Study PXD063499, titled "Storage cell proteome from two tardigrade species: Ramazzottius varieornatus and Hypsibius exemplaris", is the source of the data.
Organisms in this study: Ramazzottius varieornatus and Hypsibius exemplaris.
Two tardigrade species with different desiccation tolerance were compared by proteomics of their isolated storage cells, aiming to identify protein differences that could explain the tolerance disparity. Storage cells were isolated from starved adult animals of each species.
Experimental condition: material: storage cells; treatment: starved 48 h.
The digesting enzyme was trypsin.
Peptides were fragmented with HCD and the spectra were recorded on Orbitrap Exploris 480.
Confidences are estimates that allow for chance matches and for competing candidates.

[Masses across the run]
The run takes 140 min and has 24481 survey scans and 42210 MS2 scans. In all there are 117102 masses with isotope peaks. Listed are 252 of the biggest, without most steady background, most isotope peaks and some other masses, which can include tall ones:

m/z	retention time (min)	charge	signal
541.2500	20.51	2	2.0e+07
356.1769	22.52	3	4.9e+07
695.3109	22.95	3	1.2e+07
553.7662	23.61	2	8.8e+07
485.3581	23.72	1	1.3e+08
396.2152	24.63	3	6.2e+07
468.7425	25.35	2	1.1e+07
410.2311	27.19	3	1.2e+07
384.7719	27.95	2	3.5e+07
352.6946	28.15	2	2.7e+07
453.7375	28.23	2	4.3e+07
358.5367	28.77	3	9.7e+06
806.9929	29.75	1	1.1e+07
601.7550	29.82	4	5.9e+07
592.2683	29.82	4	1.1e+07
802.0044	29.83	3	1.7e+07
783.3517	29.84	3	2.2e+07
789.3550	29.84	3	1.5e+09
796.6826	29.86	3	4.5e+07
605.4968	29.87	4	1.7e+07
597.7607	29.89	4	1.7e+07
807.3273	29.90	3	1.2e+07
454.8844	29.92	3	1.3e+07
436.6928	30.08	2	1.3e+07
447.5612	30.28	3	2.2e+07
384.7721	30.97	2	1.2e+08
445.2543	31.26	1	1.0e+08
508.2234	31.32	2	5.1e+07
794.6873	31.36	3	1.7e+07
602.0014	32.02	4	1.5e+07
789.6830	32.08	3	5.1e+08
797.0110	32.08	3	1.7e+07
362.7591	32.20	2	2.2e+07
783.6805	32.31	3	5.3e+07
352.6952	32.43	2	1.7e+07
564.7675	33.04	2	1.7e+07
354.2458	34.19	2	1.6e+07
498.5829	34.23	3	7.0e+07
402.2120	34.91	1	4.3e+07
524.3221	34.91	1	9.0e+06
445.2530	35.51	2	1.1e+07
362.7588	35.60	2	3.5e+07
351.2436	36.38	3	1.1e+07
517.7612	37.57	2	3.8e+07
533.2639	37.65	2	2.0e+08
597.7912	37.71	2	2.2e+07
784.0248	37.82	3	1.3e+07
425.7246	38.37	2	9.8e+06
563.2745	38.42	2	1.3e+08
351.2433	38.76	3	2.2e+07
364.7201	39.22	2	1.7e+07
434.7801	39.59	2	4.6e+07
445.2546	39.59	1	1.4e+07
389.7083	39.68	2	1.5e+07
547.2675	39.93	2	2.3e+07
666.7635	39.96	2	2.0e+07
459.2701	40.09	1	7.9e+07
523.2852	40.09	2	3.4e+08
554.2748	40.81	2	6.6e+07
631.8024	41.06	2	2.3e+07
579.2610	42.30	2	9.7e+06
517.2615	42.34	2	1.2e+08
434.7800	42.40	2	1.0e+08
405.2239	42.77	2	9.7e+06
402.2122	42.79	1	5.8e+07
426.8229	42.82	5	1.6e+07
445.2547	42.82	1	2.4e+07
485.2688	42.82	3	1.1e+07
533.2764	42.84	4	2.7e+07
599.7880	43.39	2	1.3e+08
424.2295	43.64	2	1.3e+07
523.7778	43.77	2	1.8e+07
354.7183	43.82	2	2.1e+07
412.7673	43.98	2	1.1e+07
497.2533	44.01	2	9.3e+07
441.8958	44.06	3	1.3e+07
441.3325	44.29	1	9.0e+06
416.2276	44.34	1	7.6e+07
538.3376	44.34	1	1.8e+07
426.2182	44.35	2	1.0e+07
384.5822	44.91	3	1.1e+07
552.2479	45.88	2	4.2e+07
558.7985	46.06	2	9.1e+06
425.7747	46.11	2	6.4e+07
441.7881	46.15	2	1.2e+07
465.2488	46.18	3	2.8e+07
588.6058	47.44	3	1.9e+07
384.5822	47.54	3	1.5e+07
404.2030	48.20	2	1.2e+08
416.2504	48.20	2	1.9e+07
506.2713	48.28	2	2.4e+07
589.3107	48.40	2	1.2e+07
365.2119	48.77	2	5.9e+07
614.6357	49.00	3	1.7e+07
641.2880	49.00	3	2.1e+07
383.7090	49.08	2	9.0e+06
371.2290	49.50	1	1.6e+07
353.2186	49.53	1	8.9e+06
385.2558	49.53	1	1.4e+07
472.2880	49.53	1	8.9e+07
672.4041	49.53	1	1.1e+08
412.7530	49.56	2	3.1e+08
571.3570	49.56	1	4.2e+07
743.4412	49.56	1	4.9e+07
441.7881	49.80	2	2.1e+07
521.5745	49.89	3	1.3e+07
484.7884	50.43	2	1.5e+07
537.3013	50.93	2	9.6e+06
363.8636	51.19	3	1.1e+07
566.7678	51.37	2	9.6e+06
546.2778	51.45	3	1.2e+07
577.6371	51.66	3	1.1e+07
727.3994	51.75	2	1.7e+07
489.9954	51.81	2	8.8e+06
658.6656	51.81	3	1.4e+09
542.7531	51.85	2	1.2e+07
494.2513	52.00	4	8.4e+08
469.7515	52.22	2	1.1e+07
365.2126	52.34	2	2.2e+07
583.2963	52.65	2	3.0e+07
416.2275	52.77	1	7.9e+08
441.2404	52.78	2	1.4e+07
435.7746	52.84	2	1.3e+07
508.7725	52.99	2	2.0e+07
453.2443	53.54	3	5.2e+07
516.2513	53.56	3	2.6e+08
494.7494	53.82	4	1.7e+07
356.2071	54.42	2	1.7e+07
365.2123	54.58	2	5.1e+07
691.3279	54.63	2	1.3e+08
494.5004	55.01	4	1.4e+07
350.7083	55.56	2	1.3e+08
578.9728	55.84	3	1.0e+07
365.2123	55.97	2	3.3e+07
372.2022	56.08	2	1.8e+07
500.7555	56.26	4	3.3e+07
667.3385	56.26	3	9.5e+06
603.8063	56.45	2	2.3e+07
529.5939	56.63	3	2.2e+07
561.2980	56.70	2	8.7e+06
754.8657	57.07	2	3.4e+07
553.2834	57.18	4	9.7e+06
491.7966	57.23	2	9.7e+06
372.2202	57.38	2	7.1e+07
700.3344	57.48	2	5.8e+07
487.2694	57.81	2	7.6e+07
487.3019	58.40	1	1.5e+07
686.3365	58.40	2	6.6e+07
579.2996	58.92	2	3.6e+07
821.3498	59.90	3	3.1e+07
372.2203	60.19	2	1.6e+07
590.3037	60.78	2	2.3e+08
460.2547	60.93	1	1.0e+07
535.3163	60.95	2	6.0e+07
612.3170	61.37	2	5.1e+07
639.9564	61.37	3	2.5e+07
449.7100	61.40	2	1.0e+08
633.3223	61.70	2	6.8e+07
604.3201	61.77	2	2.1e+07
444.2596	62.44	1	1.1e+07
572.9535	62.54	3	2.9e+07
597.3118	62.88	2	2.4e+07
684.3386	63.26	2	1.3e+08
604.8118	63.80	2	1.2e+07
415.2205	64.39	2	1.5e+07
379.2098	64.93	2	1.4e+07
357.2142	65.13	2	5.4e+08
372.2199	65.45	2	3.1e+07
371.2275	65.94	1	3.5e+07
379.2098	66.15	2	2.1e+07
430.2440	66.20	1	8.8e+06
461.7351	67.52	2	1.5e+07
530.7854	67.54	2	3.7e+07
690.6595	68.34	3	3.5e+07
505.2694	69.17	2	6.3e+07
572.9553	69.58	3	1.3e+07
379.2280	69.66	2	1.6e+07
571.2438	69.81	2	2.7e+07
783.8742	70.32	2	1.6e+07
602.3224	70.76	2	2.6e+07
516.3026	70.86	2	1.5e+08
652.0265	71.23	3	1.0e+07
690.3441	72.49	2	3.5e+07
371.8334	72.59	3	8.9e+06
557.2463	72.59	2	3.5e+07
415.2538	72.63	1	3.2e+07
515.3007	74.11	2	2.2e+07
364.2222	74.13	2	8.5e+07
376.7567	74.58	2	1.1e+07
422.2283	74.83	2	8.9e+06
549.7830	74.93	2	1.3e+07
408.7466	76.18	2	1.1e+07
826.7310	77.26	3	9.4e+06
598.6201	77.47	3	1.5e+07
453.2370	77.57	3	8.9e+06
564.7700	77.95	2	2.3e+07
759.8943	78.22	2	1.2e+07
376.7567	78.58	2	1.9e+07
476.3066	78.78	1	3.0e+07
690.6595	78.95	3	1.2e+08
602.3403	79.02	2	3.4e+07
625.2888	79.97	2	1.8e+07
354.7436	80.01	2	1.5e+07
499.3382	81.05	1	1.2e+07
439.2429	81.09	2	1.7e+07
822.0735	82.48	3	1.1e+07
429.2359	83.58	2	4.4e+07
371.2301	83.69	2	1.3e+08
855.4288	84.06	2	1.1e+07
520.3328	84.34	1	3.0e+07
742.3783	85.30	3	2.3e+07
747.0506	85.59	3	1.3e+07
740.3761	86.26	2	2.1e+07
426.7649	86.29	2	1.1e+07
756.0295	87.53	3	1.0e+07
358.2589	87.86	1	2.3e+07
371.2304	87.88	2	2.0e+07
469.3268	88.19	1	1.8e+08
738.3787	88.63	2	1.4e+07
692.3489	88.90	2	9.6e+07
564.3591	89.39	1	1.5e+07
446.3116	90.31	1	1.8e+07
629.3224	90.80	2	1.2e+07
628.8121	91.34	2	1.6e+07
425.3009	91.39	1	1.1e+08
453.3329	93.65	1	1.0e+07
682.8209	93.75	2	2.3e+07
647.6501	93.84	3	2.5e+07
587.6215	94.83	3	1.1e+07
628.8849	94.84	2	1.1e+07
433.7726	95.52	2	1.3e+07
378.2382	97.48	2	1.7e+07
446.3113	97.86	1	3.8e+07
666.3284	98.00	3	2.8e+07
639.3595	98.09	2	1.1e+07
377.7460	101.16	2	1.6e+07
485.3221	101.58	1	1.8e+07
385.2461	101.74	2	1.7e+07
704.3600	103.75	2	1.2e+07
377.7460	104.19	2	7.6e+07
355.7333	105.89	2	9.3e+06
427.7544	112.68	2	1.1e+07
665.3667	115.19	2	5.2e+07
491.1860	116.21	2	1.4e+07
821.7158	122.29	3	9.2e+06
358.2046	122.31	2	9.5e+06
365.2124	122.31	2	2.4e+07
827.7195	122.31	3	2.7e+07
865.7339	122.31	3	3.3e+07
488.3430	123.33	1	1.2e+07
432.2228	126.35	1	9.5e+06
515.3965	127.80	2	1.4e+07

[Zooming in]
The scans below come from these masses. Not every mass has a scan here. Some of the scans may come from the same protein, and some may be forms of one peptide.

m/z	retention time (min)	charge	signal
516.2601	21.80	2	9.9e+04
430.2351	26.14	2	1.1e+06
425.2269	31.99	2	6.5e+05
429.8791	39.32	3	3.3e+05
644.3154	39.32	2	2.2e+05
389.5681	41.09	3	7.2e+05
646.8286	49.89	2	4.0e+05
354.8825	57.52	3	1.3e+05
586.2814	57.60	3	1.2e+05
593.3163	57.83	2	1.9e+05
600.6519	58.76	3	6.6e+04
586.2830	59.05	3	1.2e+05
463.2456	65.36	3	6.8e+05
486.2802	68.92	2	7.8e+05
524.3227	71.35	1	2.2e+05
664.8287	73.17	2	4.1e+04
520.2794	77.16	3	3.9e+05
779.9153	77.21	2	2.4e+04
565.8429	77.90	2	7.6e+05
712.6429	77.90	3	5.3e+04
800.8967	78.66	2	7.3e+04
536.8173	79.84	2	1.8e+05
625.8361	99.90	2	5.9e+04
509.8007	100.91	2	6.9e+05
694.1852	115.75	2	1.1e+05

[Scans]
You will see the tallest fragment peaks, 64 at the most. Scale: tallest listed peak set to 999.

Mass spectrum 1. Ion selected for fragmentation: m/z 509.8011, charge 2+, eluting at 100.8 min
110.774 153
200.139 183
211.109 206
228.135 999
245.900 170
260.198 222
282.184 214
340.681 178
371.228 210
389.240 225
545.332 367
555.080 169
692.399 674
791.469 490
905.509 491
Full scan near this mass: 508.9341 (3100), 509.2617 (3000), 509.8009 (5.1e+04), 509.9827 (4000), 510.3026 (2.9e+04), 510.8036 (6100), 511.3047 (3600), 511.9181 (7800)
Best match: INVFGVELK
Confidence in the match: 99%
Source protein: Ig-like domain-containing protein (BV898_03587, A0A1W0X4M5)
Annotation: 228.135 (b(2)) | 692.399 (y(6)) | 905.509 (y(8)) | 791.469 (y(7)) | 545.332 (y(5)) | 389.240 (y(3)) | 260.198 (y(2)) | 371.228 (y(3)-18) | 211.109 (b(2)-17) | 200.139 (a(2))

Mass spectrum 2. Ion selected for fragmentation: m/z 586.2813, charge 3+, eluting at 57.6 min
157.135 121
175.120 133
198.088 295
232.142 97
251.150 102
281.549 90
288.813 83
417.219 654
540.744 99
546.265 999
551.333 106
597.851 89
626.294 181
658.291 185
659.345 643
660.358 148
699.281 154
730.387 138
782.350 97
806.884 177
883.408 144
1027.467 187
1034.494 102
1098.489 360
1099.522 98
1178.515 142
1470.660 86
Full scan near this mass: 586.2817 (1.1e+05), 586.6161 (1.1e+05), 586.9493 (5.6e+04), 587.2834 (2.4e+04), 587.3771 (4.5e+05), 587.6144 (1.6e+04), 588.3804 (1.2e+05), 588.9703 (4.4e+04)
Best match: GSAILHGEM[Oxidation]DALENAGR
Confidence in the match: 99%
Source protein: Cytosine deaminase (BV898_08605, A0A1W0WQ74)
Annotation: 546.265 (y(5)) | 417.219 (y(4)) | 659.345 (y(6)) | 1098.489 (b(11)) | 198.088 (b(3)-18) | 1027.467 (b(10)) | 658.291 (y(12)^2) | 626.294 (y(12)-64^2) | 806.884 (y(15)^2) | 1178.515 (y(11)) | 730.387 (y(7)) | 175.120 (y(1)) | 251.150 (LH internal) | 1034.494 (b(11)-64) | 540.744 (b(11)-18^2) | 232.142 (y(2))

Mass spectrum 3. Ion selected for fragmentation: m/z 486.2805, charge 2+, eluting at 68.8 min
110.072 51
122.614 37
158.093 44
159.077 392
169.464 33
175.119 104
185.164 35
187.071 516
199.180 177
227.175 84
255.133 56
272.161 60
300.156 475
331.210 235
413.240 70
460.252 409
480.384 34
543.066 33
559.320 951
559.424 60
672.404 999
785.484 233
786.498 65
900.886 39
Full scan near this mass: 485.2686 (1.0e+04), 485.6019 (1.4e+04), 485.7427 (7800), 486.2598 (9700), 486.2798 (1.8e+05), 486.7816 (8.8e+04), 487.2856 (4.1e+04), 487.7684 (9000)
Best match: DALLVEGVR
Confidence in the match: 99%
Source protein: Ig-like domain-containing protein (BV898_03587, A0A1W0X4M5)
Annotation: 672.404 (y(6)) | 559.320 (y(5)) | 187.071 (b(2)) | 300.156 (b(3)) | 460.252 (y(4)) | 159.077 (a(2)) | 331.210 (y(3)) | 785.484 (y(7)) | 199.180 (LL-28 internal) | 175.119 (y(1)) | 227.175 (LL internal) | 413.240 (b(4)) | 272.161 (a(3)) | 158.093 (y(1)-17)

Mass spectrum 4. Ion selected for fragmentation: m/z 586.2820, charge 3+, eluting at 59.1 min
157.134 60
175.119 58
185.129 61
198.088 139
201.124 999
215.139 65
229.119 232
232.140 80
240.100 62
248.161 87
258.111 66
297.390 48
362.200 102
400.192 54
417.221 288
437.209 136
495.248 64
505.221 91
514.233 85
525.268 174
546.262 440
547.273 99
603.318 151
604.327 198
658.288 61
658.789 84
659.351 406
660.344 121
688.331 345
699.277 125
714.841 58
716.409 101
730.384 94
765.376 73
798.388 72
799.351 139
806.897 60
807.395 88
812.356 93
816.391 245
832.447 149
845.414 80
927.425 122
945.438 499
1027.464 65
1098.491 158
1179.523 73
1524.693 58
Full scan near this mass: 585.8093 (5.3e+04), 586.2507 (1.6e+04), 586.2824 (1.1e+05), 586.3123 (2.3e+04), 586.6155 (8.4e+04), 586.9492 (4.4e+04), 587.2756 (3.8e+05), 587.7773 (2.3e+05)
The same precursor as scan 2. Recurring here: that scan's y(1), y(2), y(4), y(5), y(6), y(7), y(12)^2 and y(15)^2.
Best match: GSAILHGEM[Oxidation]DALENAGR
Confidence in the match: 99%
Source protein: Cytosine deaminase (BV898_08605, A0A1W0WQ74)
Annotation: 546.262 (y(5)) | 659.351 (y(6)) | 417.221 (y(4)) | 1098.491 (b(11)) | 198.088 (b(3)-18) | 730.384 (y(7)) | 505.221 (b(10)-18^2) | 807.395 (y(15)^2 13C) | 514.233 (b(10)^2) | 658.789 (y(12)^2 13C) | 232.140 (y(2)) | 845.414 (y(8)) | 765.376 (b(8)) | 798.388 (y(15)-17^2) | 1027.464 (b(10)) | 658.288 (y(12)^2) | 806.897 (y(15)^2) | 1524.693 (y(14)-17) | 714.841 (y(13)^2) | 175.119 (y(1)) | 400.192 (y(4)-17)

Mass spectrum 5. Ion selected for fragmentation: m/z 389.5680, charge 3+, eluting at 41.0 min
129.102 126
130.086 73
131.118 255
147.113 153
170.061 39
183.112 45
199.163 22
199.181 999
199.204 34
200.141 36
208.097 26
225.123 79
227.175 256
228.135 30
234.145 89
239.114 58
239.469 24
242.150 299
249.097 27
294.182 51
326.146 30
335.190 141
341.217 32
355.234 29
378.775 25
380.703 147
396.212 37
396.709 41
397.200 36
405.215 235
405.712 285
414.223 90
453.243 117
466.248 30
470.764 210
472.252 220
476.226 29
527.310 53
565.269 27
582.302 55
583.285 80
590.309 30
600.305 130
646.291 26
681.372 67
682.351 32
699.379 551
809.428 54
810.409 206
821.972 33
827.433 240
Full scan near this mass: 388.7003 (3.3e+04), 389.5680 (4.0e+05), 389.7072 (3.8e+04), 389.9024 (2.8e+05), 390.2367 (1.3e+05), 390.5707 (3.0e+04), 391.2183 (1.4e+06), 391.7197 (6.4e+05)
Best match: LLLQVQHTSK
Confidence in the match: 99%
Source protein: ADP/ATP translocase (BV898_07701, A0A1W0WSX3)
Annotation: 199.181 (a(2)) | 699.379 (y(6)) | 242.150 (LQ internal) | 405.712 (y(7)-17^2) | 227.175 (b(2)) | 827.433 (y(7)) | 405.215 (y(7)-18^2) | 472.252 (y(4)) | 470.764 (y(8)^2) | 810.409 (y(7)-17) | 147.113 (y(1)) | 335.190 (y(3)) | 600.305 (y(5)) | 129.102 (y(1)-18) | 414.223 (y(7)^2) | 234.145 (y(2)) | 583.285 (y(5)-17) | 130.086 (y(1)-17) | 681.372 (y(6)-18) | 239.114 (HT internal) | 582.302 (y(5)-18) | 809.428 (y(7)-18) | 527.310 (y(9)^2) | 200.141 (QV-28 internal) | 682.351 (y(6)-17) | 341.217 (LQV internal) | 326.146 (HTS internal) | 228.135 (QV internal) | 355.234 (LLQ internal)

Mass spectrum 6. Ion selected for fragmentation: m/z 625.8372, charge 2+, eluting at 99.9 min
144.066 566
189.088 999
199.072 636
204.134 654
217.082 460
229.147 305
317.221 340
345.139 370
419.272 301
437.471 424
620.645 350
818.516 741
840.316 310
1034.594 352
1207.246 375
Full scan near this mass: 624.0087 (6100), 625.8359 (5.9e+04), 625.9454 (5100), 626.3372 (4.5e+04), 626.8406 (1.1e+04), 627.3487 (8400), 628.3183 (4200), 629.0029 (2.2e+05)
Best match: DTDTGALLFIGK
Confidence in the match: 85%
Annotation: 189.088 (a(2)) | 818.516 (y(8)) | 204.134 (y(2)) | 199.072 (b(2)-18) | 217.082 (b(2)) | 345.139 (DTGA internal) | 1034.594 (y(10)) | 317.221 (y(3))

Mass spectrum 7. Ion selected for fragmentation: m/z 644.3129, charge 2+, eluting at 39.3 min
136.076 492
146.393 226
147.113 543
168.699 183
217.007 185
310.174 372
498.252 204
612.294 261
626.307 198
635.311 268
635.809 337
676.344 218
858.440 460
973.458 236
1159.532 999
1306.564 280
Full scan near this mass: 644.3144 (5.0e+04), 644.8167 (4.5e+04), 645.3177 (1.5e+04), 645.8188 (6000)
Best match: KGEDFVNSTYK
Confidence in the match: 99%
Source protein: Malate dehydrogenase (BV898_01838, A0A1W0X9T5)
Annotation: 1159.532 (y(10)) | 147.113 (y(1)) | 136.076 (immonium Y) | 858.440 (y(7)) | 310.174 (y(2)) | 635.809 (prec-17^2) | 635.311 (prec-18^2) | 612.294 (y(5)) | 973.458 (y(8)) | 498.252 (y(4))

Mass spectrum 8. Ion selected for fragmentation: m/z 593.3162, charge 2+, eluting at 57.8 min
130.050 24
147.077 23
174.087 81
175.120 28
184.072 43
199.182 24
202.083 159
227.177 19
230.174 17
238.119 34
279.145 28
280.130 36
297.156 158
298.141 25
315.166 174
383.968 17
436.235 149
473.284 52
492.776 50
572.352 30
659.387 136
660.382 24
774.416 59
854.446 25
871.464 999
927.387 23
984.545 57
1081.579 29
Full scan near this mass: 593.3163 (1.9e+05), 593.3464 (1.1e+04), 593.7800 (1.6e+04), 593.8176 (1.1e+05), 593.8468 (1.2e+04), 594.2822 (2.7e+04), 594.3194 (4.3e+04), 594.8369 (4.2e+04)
Best match: NSLPDSVGLQR
Confidence in the match: 99%
Source protein: Eukaryotic translation initiation factor 6 (EIF6, A0A1W0WN40)
Annotation: 871.464 (y(8)) | 315.166 (b(3)) | 202.083 (b(2)) | 297.156 (b(3)-18) | 436.235 (y(8)^2) | 659.387 (y(6)) | 174.087 (a(2)) | 774.416 (y(7)) | 984.545 (y(9)) | 473.284 (y(4)) | 492.776 (y(9)^2) | 184.072 (b(2)-18) | 572.352 (y(5)) | 175.120 (y(1)) | 298.141 (b(3)-17) | 854.446 (y(8)-17)

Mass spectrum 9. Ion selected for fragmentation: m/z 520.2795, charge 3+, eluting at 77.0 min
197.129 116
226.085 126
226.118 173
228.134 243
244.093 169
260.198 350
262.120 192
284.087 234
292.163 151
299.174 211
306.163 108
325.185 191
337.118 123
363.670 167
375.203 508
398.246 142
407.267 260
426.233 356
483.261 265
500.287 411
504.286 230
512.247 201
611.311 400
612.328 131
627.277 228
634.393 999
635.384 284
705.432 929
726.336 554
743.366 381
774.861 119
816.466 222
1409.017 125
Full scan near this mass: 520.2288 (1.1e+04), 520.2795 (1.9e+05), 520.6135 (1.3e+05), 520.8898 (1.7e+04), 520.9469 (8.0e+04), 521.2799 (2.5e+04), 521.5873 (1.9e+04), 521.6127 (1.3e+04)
Best match: VPQTGQDQAINFLK
Confidence in the match: 95%
Source protein: ADP/ATP translocase (BV898_07701, A0A1W0WSX3)
Annotation: 634.393 (y(5)) | 705.432 (y(6)) | 726.336 (b(7)) | 375.203 (INF internal) | 611.311 (b(6)) | 426.233 (b(4)) | 260.198 (y(2)) | 483.261 (b(5)) | 407.267 (y(3)) | 228.134 (IN internal) | 504.286 (y(4)-17) | 627.277 (PQTGQD internal) | 816.466 (y(7)-17) | 299.174 (AIN internal) | 512.247 (PQTGQ internal) | 262.120 (NF internal) | 325.185 (b(3)) | 226.118 (PQ internal) | 244.093 (QD internal) | 197.129 (b(2))

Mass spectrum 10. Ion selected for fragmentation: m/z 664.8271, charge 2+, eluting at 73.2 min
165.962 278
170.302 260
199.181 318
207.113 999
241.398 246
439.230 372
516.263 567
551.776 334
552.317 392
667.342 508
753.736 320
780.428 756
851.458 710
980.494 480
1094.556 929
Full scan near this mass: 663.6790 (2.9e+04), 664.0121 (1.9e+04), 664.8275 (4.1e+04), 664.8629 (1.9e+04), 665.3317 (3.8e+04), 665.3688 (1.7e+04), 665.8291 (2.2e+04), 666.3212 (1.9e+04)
Best match: AYNEALDIYTR
Confidence in the match: 99%
Source protein: Laminin subunit gamma-1 (BV898_04276, A0A1W0X2F1)
Annotation: 207.113 (a(2)) | 1094.556 (y(9)) | 780.428 (y(6)) | 851.458 (y(7)) | 667.342 (y(5)) | 980.494 (y(8)) | 552.317 (y(4)) | 439.230 (y(3))

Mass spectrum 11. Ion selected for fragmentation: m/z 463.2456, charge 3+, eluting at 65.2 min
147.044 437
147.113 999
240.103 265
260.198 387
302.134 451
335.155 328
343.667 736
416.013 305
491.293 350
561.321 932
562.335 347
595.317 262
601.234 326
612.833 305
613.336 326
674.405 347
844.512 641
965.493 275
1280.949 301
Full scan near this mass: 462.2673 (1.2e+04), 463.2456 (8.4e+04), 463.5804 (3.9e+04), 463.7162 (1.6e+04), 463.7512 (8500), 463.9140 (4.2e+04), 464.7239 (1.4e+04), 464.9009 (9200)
Best match: YNEHGIISDVIK
Confidence in the match: 99%
Source protein: Phosphatidylethanolamine-binding protein-like protein F40A3.3 (BV898_00547, A0A1W0XE24)
Annotation: 147.113 (y(1)) | 561.321 (y(5)) | 844.512 (y(8)) | 302.134 (SDV internal) | 260.198 (y(2)) | 491.293 (y(9)^2) | 674.405 (y(6)) | 613.336 (y(11)^2 13C) | 601.234 (b(5)) | 612.833 (y(11)^2)

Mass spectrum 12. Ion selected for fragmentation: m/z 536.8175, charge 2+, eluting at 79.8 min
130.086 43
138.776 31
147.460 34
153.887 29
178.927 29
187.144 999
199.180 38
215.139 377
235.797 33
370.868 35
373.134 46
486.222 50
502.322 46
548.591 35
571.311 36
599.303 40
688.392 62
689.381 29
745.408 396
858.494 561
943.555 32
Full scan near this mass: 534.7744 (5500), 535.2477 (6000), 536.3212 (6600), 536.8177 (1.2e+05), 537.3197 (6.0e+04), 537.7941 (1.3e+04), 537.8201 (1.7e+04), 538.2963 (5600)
Best match: TLLGGEELLK
Confidence in the match: 90%
Source protein: Cytosine deaminase (BV898_08605, A0A1W0WQ74)
Annotation: 187.144 (a(2)) | 858.494 (y(8)) | 745.408 (y(7)) | 215.139 (b(2)) | 688.392 (y(6)) | 502.322 (y(4)) | 373.134 (GGEE internal) | 130.086 (y(1)-17) | 571.311 (b(6))

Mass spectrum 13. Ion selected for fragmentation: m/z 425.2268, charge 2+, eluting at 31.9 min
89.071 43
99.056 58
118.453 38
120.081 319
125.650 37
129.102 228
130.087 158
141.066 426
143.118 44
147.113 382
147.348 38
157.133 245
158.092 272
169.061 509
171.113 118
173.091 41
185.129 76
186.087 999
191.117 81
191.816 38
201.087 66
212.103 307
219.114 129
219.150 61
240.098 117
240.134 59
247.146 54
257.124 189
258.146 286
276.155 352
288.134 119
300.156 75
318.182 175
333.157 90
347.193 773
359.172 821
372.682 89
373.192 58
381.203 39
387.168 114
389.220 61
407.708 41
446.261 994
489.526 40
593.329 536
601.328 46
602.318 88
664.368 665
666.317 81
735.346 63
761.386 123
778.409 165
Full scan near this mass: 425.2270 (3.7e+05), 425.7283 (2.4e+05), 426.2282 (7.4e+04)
Best match: ANAFVAEK
Confidence in the match: 99%
Source protein: Malate dehydrogenase (BV898_01838, A0A1W0X9T5)
Annotation: 186.087 (b(2)) | 446.261 (y(4)) | 347.193 (y(3)) | 664.368 (y(6)) | 593.329 (y(5)) | 169.061 (b(2)-17) | 147.113 (y(1)) | 276.155 (y(2)) | 120.081 (immonium F) | 258.146 (y(2)-18) | 158.092 (a(2)) | 129.102 (y(1)-18) | 257.124 (b(3)) | 318.182 (AFV internal) | 778.409 (y(7)) | 130.087 (y(1)-17) | 219.114 (AF internal) | 761.386 (y(7)-17) | 171.113 (VA internal) | 240.098 (b(3)-17) | 387.168 (b(4)-17) | 333.157 (NAF internal) | 191.117 (AF-28 internal) | 300.156 (VAE internal) | 201.087 (AE internal) | 219.150 (FV-28 internal) | 389.220 (AFVA internal) | 247.146 (FV internal) | 143.118 (VA-28 internal) | 173.091 (AE-28 internal)

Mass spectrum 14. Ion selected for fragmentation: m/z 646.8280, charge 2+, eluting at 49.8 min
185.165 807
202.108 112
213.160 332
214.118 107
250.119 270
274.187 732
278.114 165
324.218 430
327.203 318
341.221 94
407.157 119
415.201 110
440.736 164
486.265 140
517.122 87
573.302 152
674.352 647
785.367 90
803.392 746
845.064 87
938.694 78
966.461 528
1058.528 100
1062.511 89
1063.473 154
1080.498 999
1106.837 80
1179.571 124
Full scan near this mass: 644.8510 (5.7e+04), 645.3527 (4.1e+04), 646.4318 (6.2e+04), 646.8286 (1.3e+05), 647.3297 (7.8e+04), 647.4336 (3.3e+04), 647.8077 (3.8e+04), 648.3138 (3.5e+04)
Best match: IVNYETSPDVR
Confidence in the match: 99%
Source protein: Ig-like domain-containing protein (BV898_03587, A0A1W0X4M5)
Annotation: 1080.498 (y(9)) | 185.165 (a(2)) | 803.392 (y(7)) | 274.187 (y(2)) | 674.352 (y(6)) | 966.461 (y(8)) | 213.160 (b(2)) | 327.203 (b(3)) | 250.119 (NY-28 internal) | 278.114 (NY internal) | 1063.473 (y(9)-17) | 573.302 (y(5)) | 486.265 (y(4)) | 1179.571 (y(10)) | 407.157 (NYE internal) | 214.118 (VN internal) | 785.367 (y(7)-18)

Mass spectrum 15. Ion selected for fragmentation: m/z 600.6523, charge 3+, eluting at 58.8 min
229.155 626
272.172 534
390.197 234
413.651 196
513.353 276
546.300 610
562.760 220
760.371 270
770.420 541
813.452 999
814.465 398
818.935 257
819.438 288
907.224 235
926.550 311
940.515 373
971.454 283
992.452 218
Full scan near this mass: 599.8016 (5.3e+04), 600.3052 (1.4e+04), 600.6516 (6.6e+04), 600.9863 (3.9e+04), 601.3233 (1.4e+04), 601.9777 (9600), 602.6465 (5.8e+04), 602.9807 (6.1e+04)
Best match: YPSGVQQNLGNELKPR
Confidence in the match: 90%
Source protein: Phosphatidylethanolamine-binding protein-like protein F40A3.3 (BV898_00547, A0A1W0XE24)
Annotation: 813.452 (y(7)) | 546.300 (y(15)^3) | 770.420 (y(14)^2) | 272.172 (y(2)) | 926.550 (y(8)) | 819.438 (y(15)^2 13C) | 513.353 (y(4)) | 760.371 (b(7)) | 818.935 (y(15)^2)

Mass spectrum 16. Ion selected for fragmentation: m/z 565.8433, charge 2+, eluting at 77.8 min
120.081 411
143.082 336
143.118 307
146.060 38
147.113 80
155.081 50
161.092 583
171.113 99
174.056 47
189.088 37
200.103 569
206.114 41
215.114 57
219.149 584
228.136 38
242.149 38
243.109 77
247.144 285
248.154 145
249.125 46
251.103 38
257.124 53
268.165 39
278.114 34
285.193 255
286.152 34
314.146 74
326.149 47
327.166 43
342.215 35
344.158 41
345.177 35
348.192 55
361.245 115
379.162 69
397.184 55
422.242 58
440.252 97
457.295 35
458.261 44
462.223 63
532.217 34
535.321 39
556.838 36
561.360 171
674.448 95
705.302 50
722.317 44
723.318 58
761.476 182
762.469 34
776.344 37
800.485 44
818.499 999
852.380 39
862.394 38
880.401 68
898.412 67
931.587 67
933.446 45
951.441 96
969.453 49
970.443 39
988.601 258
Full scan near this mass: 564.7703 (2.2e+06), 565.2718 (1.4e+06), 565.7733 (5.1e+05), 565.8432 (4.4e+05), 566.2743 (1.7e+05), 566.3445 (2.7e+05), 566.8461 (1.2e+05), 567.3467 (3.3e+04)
Best match: AAGLGSISIITK
Confidence in the match: 99%
Source protein: Ig-like domain-containing protein (BV898_03587, A0A1W0X4M5)
Annotation: 818.499 (y(8)) | 200.103 (b(3)) | 143.082 (b(2)) | 988.601 (y(10)) | 761.476 (y(7)) | 561.360 (y(5)) | 361.245 (y(3)) | 674.448 (y(6)) | 147.113 (y(1)) | 931.587 (y(9)) | 800.485 (y(8)-18) | 242.149 (AGL internal) | 228.136 (GLG internal) | 556.838 (prec-18^2) | 345.177 (GSIS internal)

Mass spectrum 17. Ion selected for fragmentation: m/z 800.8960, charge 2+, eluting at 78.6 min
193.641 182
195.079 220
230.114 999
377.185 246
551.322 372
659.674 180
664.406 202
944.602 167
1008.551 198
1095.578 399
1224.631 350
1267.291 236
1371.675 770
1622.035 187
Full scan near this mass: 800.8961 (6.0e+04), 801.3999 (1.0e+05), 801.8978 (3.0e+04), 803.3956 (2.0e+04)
Best match: TQFESTNEIGVFTK
Confidence in the match: 90%
Source protein: Eukaryotic translation initiation factor 6 (EIF6, A0A1W0WN40)
Annotation: 230.114 (b(2)) | 1371.675 (y(12)) | 1095.578 (y(10)) | 551.322 (y(5)) | 1224.631 (y(11)) | 377.185 (b(3)) | 664.406 (y(6)) | 1008.551 (y(9))

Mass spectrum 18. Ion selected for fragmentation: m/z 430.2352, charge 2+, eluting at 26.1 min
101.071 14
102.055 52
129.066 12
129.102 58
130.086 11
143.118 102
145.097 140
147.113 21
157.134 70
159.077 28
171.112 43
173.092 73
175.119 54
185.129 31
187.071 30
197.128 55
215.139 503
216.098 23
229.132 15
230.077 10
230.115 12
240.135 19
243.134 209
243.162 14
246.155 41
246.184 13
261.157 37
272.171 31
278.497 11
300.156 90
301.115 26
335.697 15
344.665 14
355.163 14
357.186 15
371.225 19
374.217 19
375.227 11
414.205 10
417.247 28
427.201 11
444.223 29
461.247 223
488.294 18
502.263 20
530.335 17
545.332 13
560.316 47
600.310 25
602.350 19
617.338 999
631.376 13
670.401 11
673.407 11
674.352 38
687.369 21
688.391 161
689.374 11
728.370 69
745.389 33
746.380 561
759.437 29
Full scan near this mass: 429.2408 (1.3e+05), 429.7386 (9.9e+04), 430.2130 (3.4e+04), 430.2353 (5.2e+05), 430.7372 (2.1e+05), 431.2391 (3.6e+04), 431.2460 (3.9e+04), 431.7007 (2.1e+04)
Best match: IEGVSQAR
Confidence in the match: 99%
Source protein: Ig-like domain-containing protein (BV898_03587, A0A1W0X4M5)
Annotation: 617.338 (y(6)) | 746.380 (y(7)) | 215.139 (a(2)) | 461.247 (y(4)) | 243.134 (b(2)) | 300.156 (b(3)) | 728.370 (y(7)-18) | 175.119 (y(1)) | 102.055 (immonium E) | 560.316 (y(5)) | 246.155 (y(2)) | 187.071 (EG internal) | 444.223 (y(4)-17) | 159.077 (EG-28 internal) | 600.310 (y(6)-17) | 216.098 (SQ internal) | 374.217 (y(3)) | 229.132 (y(2)-17) | 357.186 (y(3)-17) | 101.071 (immonium Q)

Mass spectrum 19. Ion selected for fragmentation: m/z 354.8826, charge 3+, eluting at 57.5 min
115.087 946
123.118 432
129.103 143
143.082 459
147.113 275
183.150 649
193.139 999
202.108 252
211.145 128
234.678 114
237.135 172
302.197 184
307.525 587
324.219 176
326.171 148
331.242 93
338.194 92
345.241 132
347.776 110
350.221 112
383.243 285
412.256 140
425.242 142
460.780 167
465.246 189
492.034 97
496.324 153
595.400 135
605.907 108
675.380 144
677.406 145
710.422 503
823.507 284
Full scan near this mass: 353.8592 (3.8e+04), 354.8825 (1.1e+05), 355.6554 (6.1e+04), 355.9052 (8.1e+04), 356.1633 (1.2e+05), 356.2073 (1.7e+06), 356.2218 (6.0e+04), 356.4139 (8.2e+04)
Best match: AAPLDVIHVK
Confidence in the match: 99%
Source protein: Phosphatidylethanolamine-binding protein-like protein F40A3.3 (BV898_00547, A0A1W0XE24)
Annotation: 115.087 (a(2)) | 307.525 (y(8)^3) | 710.422 (y(6)) | 143.082 (b(2)) | 383.243 (y(3)) | 823.507 (y(7)) | 147.113 (y(1)) | 465.246 (DVIH internal) | 460.780 (y(8)^2) | 496.324 (y(4)) | 326.171 (PLD internal) | 675.380 (PLDVIH internal) | 129.103 (y(1)-18) | 425.242 (PLDV internal) | 412.256 (y(7)^2) | 595.400 (y(5)) | 350.221 (VIH internal)

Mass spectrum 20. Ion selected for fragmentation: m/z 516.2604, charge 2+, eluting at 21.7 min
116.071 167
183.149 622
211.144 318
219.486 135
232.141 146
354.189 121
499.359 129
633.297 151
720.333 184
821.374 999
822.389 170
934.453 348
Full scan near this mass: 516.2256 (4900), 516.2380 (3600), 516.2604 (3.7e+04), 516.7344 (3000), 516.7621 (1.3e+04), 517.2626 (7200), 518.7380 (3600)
Best match: PLTSSQADGR
Confidence in the match: 99%
Source protein: Phosphatidylethanolamine-binding protein-like protein F40A3.3 (BV898_00547, A0A1W0XE24)
Annotation: 821.374 (y(8)) | 183.149 (a(2)) | 934.453 (y(9)) | 211.144 (b(2)) | 720.333 (y(7)) | 633.297 (y(6)) | 232.141 (y(2))

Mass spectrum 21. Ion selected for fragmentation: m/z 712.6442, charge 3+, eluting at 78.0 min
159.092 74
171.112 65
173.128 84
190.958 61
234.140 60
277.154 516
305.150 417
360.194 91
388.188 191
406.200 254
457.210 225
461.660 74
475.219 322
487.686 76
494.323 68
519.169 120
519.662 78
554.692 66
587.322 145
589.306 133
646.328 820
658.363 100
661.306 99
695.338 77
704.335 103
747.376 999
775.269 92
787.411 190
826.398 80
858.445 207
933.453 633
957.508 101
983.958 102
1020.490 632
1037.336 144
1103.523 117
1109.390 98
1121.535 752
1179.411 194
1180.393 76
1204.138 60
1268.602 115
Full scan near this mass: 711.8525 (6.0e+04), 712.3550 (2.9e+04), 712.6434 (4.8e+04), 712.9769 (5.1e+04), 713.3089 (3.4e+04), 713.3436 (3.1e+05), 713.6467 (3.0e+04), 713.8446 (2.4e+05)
Best match: [Acetyl]-M[Oxidation]DHGEFM[Oxidation]DAAVAEAVQGQR
Confidence in the match: 99%
Source protein: Cytosine deaminase (BV898_08605, A0A1W0WQ74)
Annotation: 858.445 (y(8)) | 1179.411 (b(10)) | 787.411 (y(7)) | 587.322 (y(5)) | 1037.336 (b(8)) | 519.169 (b(8)^2) | 957.508 (y(9)) | 658.363 (y(6)) | 775.269 (b(6)) | 360.194 (y(3)) | 461.660 (b(7)^2) | 554.692 (b(9)^2)

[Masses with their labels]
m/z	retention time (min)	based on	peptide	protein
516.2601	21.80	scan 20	PLTSSQADGR	Phosphatidylethanolamine-binding protein-like protein F40A3.3 (A0A1W0XE24)
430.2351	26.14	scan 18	IEGVSQAR	Ig-like domain-containing protein (A0A1W0X4M5)
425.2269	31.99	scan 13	ANAFVAEK	Malate dehydrogenase (A0A1W0X9T5)
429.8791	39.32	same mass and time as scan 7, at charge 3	KGEDFVNSTYK	Malate dehydrogenase (A0A1W0X9T5)
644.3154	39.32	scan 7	KGEDFVNSTYK	Malate dehydrogenase (A0A1W0X9T5)
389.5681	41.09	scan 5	LLLQVQHTSK	ADP/ATP translocase (A0A1W0WSX3)
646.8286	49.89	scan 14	IVNYETSPDVR	Ig-like domain-containing protein (A0A1W0X4M5)
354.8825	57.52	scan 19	AAPLDVIHVK	Phosphatidylethanolamine-binding protein-like protein F40A3.3 (A0A1W0XE24)
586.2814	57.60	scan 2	GSAILHGEM[Oxidation]DALENAGR	Cytosine deaminase (A0A1W0WQ74)
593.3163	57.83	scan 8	NSLPDSVGLQR	EIF6
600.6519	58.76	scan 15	YPSGVQQNLGNELKPR	Phosphatidylethanolamine-binding protein-like protein F40A3.3 (A0A1W0XE24)
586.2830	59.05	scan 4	GSAILHGEM[Oxidation]DALENAGR	Cytosine deaminase (A0A1W0WQ74)
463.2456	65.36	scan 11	YNEHGIISDVIK	Phosphatidylethanolamine-binding protein-like protein F40A3.3 (A0A1W0XE24)
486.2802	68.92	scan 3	DALLVEGVR	Ig-like domain-containing protein (A0A1W0X4M5)
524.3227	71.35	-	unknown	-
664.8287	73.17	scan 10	AYNEALDIYTR	Laminin subunit gamma-1 (A0A1W0X2F1)
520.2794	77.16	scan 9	VPQTGQDQAINFLK	ADP/ATP translocase (A0A1W0WSX3)
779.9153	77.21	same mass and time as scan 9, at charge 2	VPQTGQDQAINFLK	ADP/ATP translocase (A0A1W0WSX3)
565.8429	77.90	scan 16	AAGLGSISIITK	Ig-like domain-containing protein (A0A1W0X4M5)
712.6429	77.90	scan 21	[Acetyl]-M[Oxidation]DHGEFM[Oxidation]DAAVAEAVQGQR	Cytosine deaminase (A0A1W0WQ74)
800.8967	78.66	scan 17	TQFESTNEIGVFTK	EIF6
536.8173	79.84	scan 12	TLLGGEELLK	Cytosine deaminase (A0A1W0WQ74)
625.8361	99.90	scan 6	DTDTGALLFIGK	-
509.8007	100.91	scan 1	INVFGVELK	Ig-like domain-containing protein (A0A1W0X4M5)
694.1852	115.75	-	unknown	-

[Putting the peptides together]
- Scans 1, 3, 14, 16 and 18: 5 peptides of Ig-like domain-containing protein (BV898_03587, A0A1W0X4M5). These scans cover residues 75-95, 226-244 and 364-372 of its 433 residues.
- Scans 2, 4, 12 and 21: 3 peptides of Cytosine deaminase (BV898_08605, A0A1W0WQ74). These scans cover residues 1-19, 47-63 and 103-112 of its 147 residues.
- Scans 5 and 9: 2 peptides of ADP/ATP translocase (BV898_07701, A0A1W0WSX3). These scans cover residues 139-152 and 176-185 of its 451 residues.
- Scans 7 and 13: 2 peptides of Malate dehydrogenase (BV898_01838, A0A1W0X9T5). These scans cover residues 186-193 and 338-348 of its 350 residues.
- Scans 8 and 17: 2 peptides of Eukaryotic translation initiation factor 6 (EIF6, A0A1W0WN40). These scans cover residues 5-18 and 86-96 of its 246 residues.
- Scans 11, 15, 19 and 20: 4 peptides of Phosphatidylethanolamine-binding protein-like protein F40A3.3 (BV898_00547, A0A1W0XE24). These scans cover residues 6-43 and 134-143 of its 358 residues.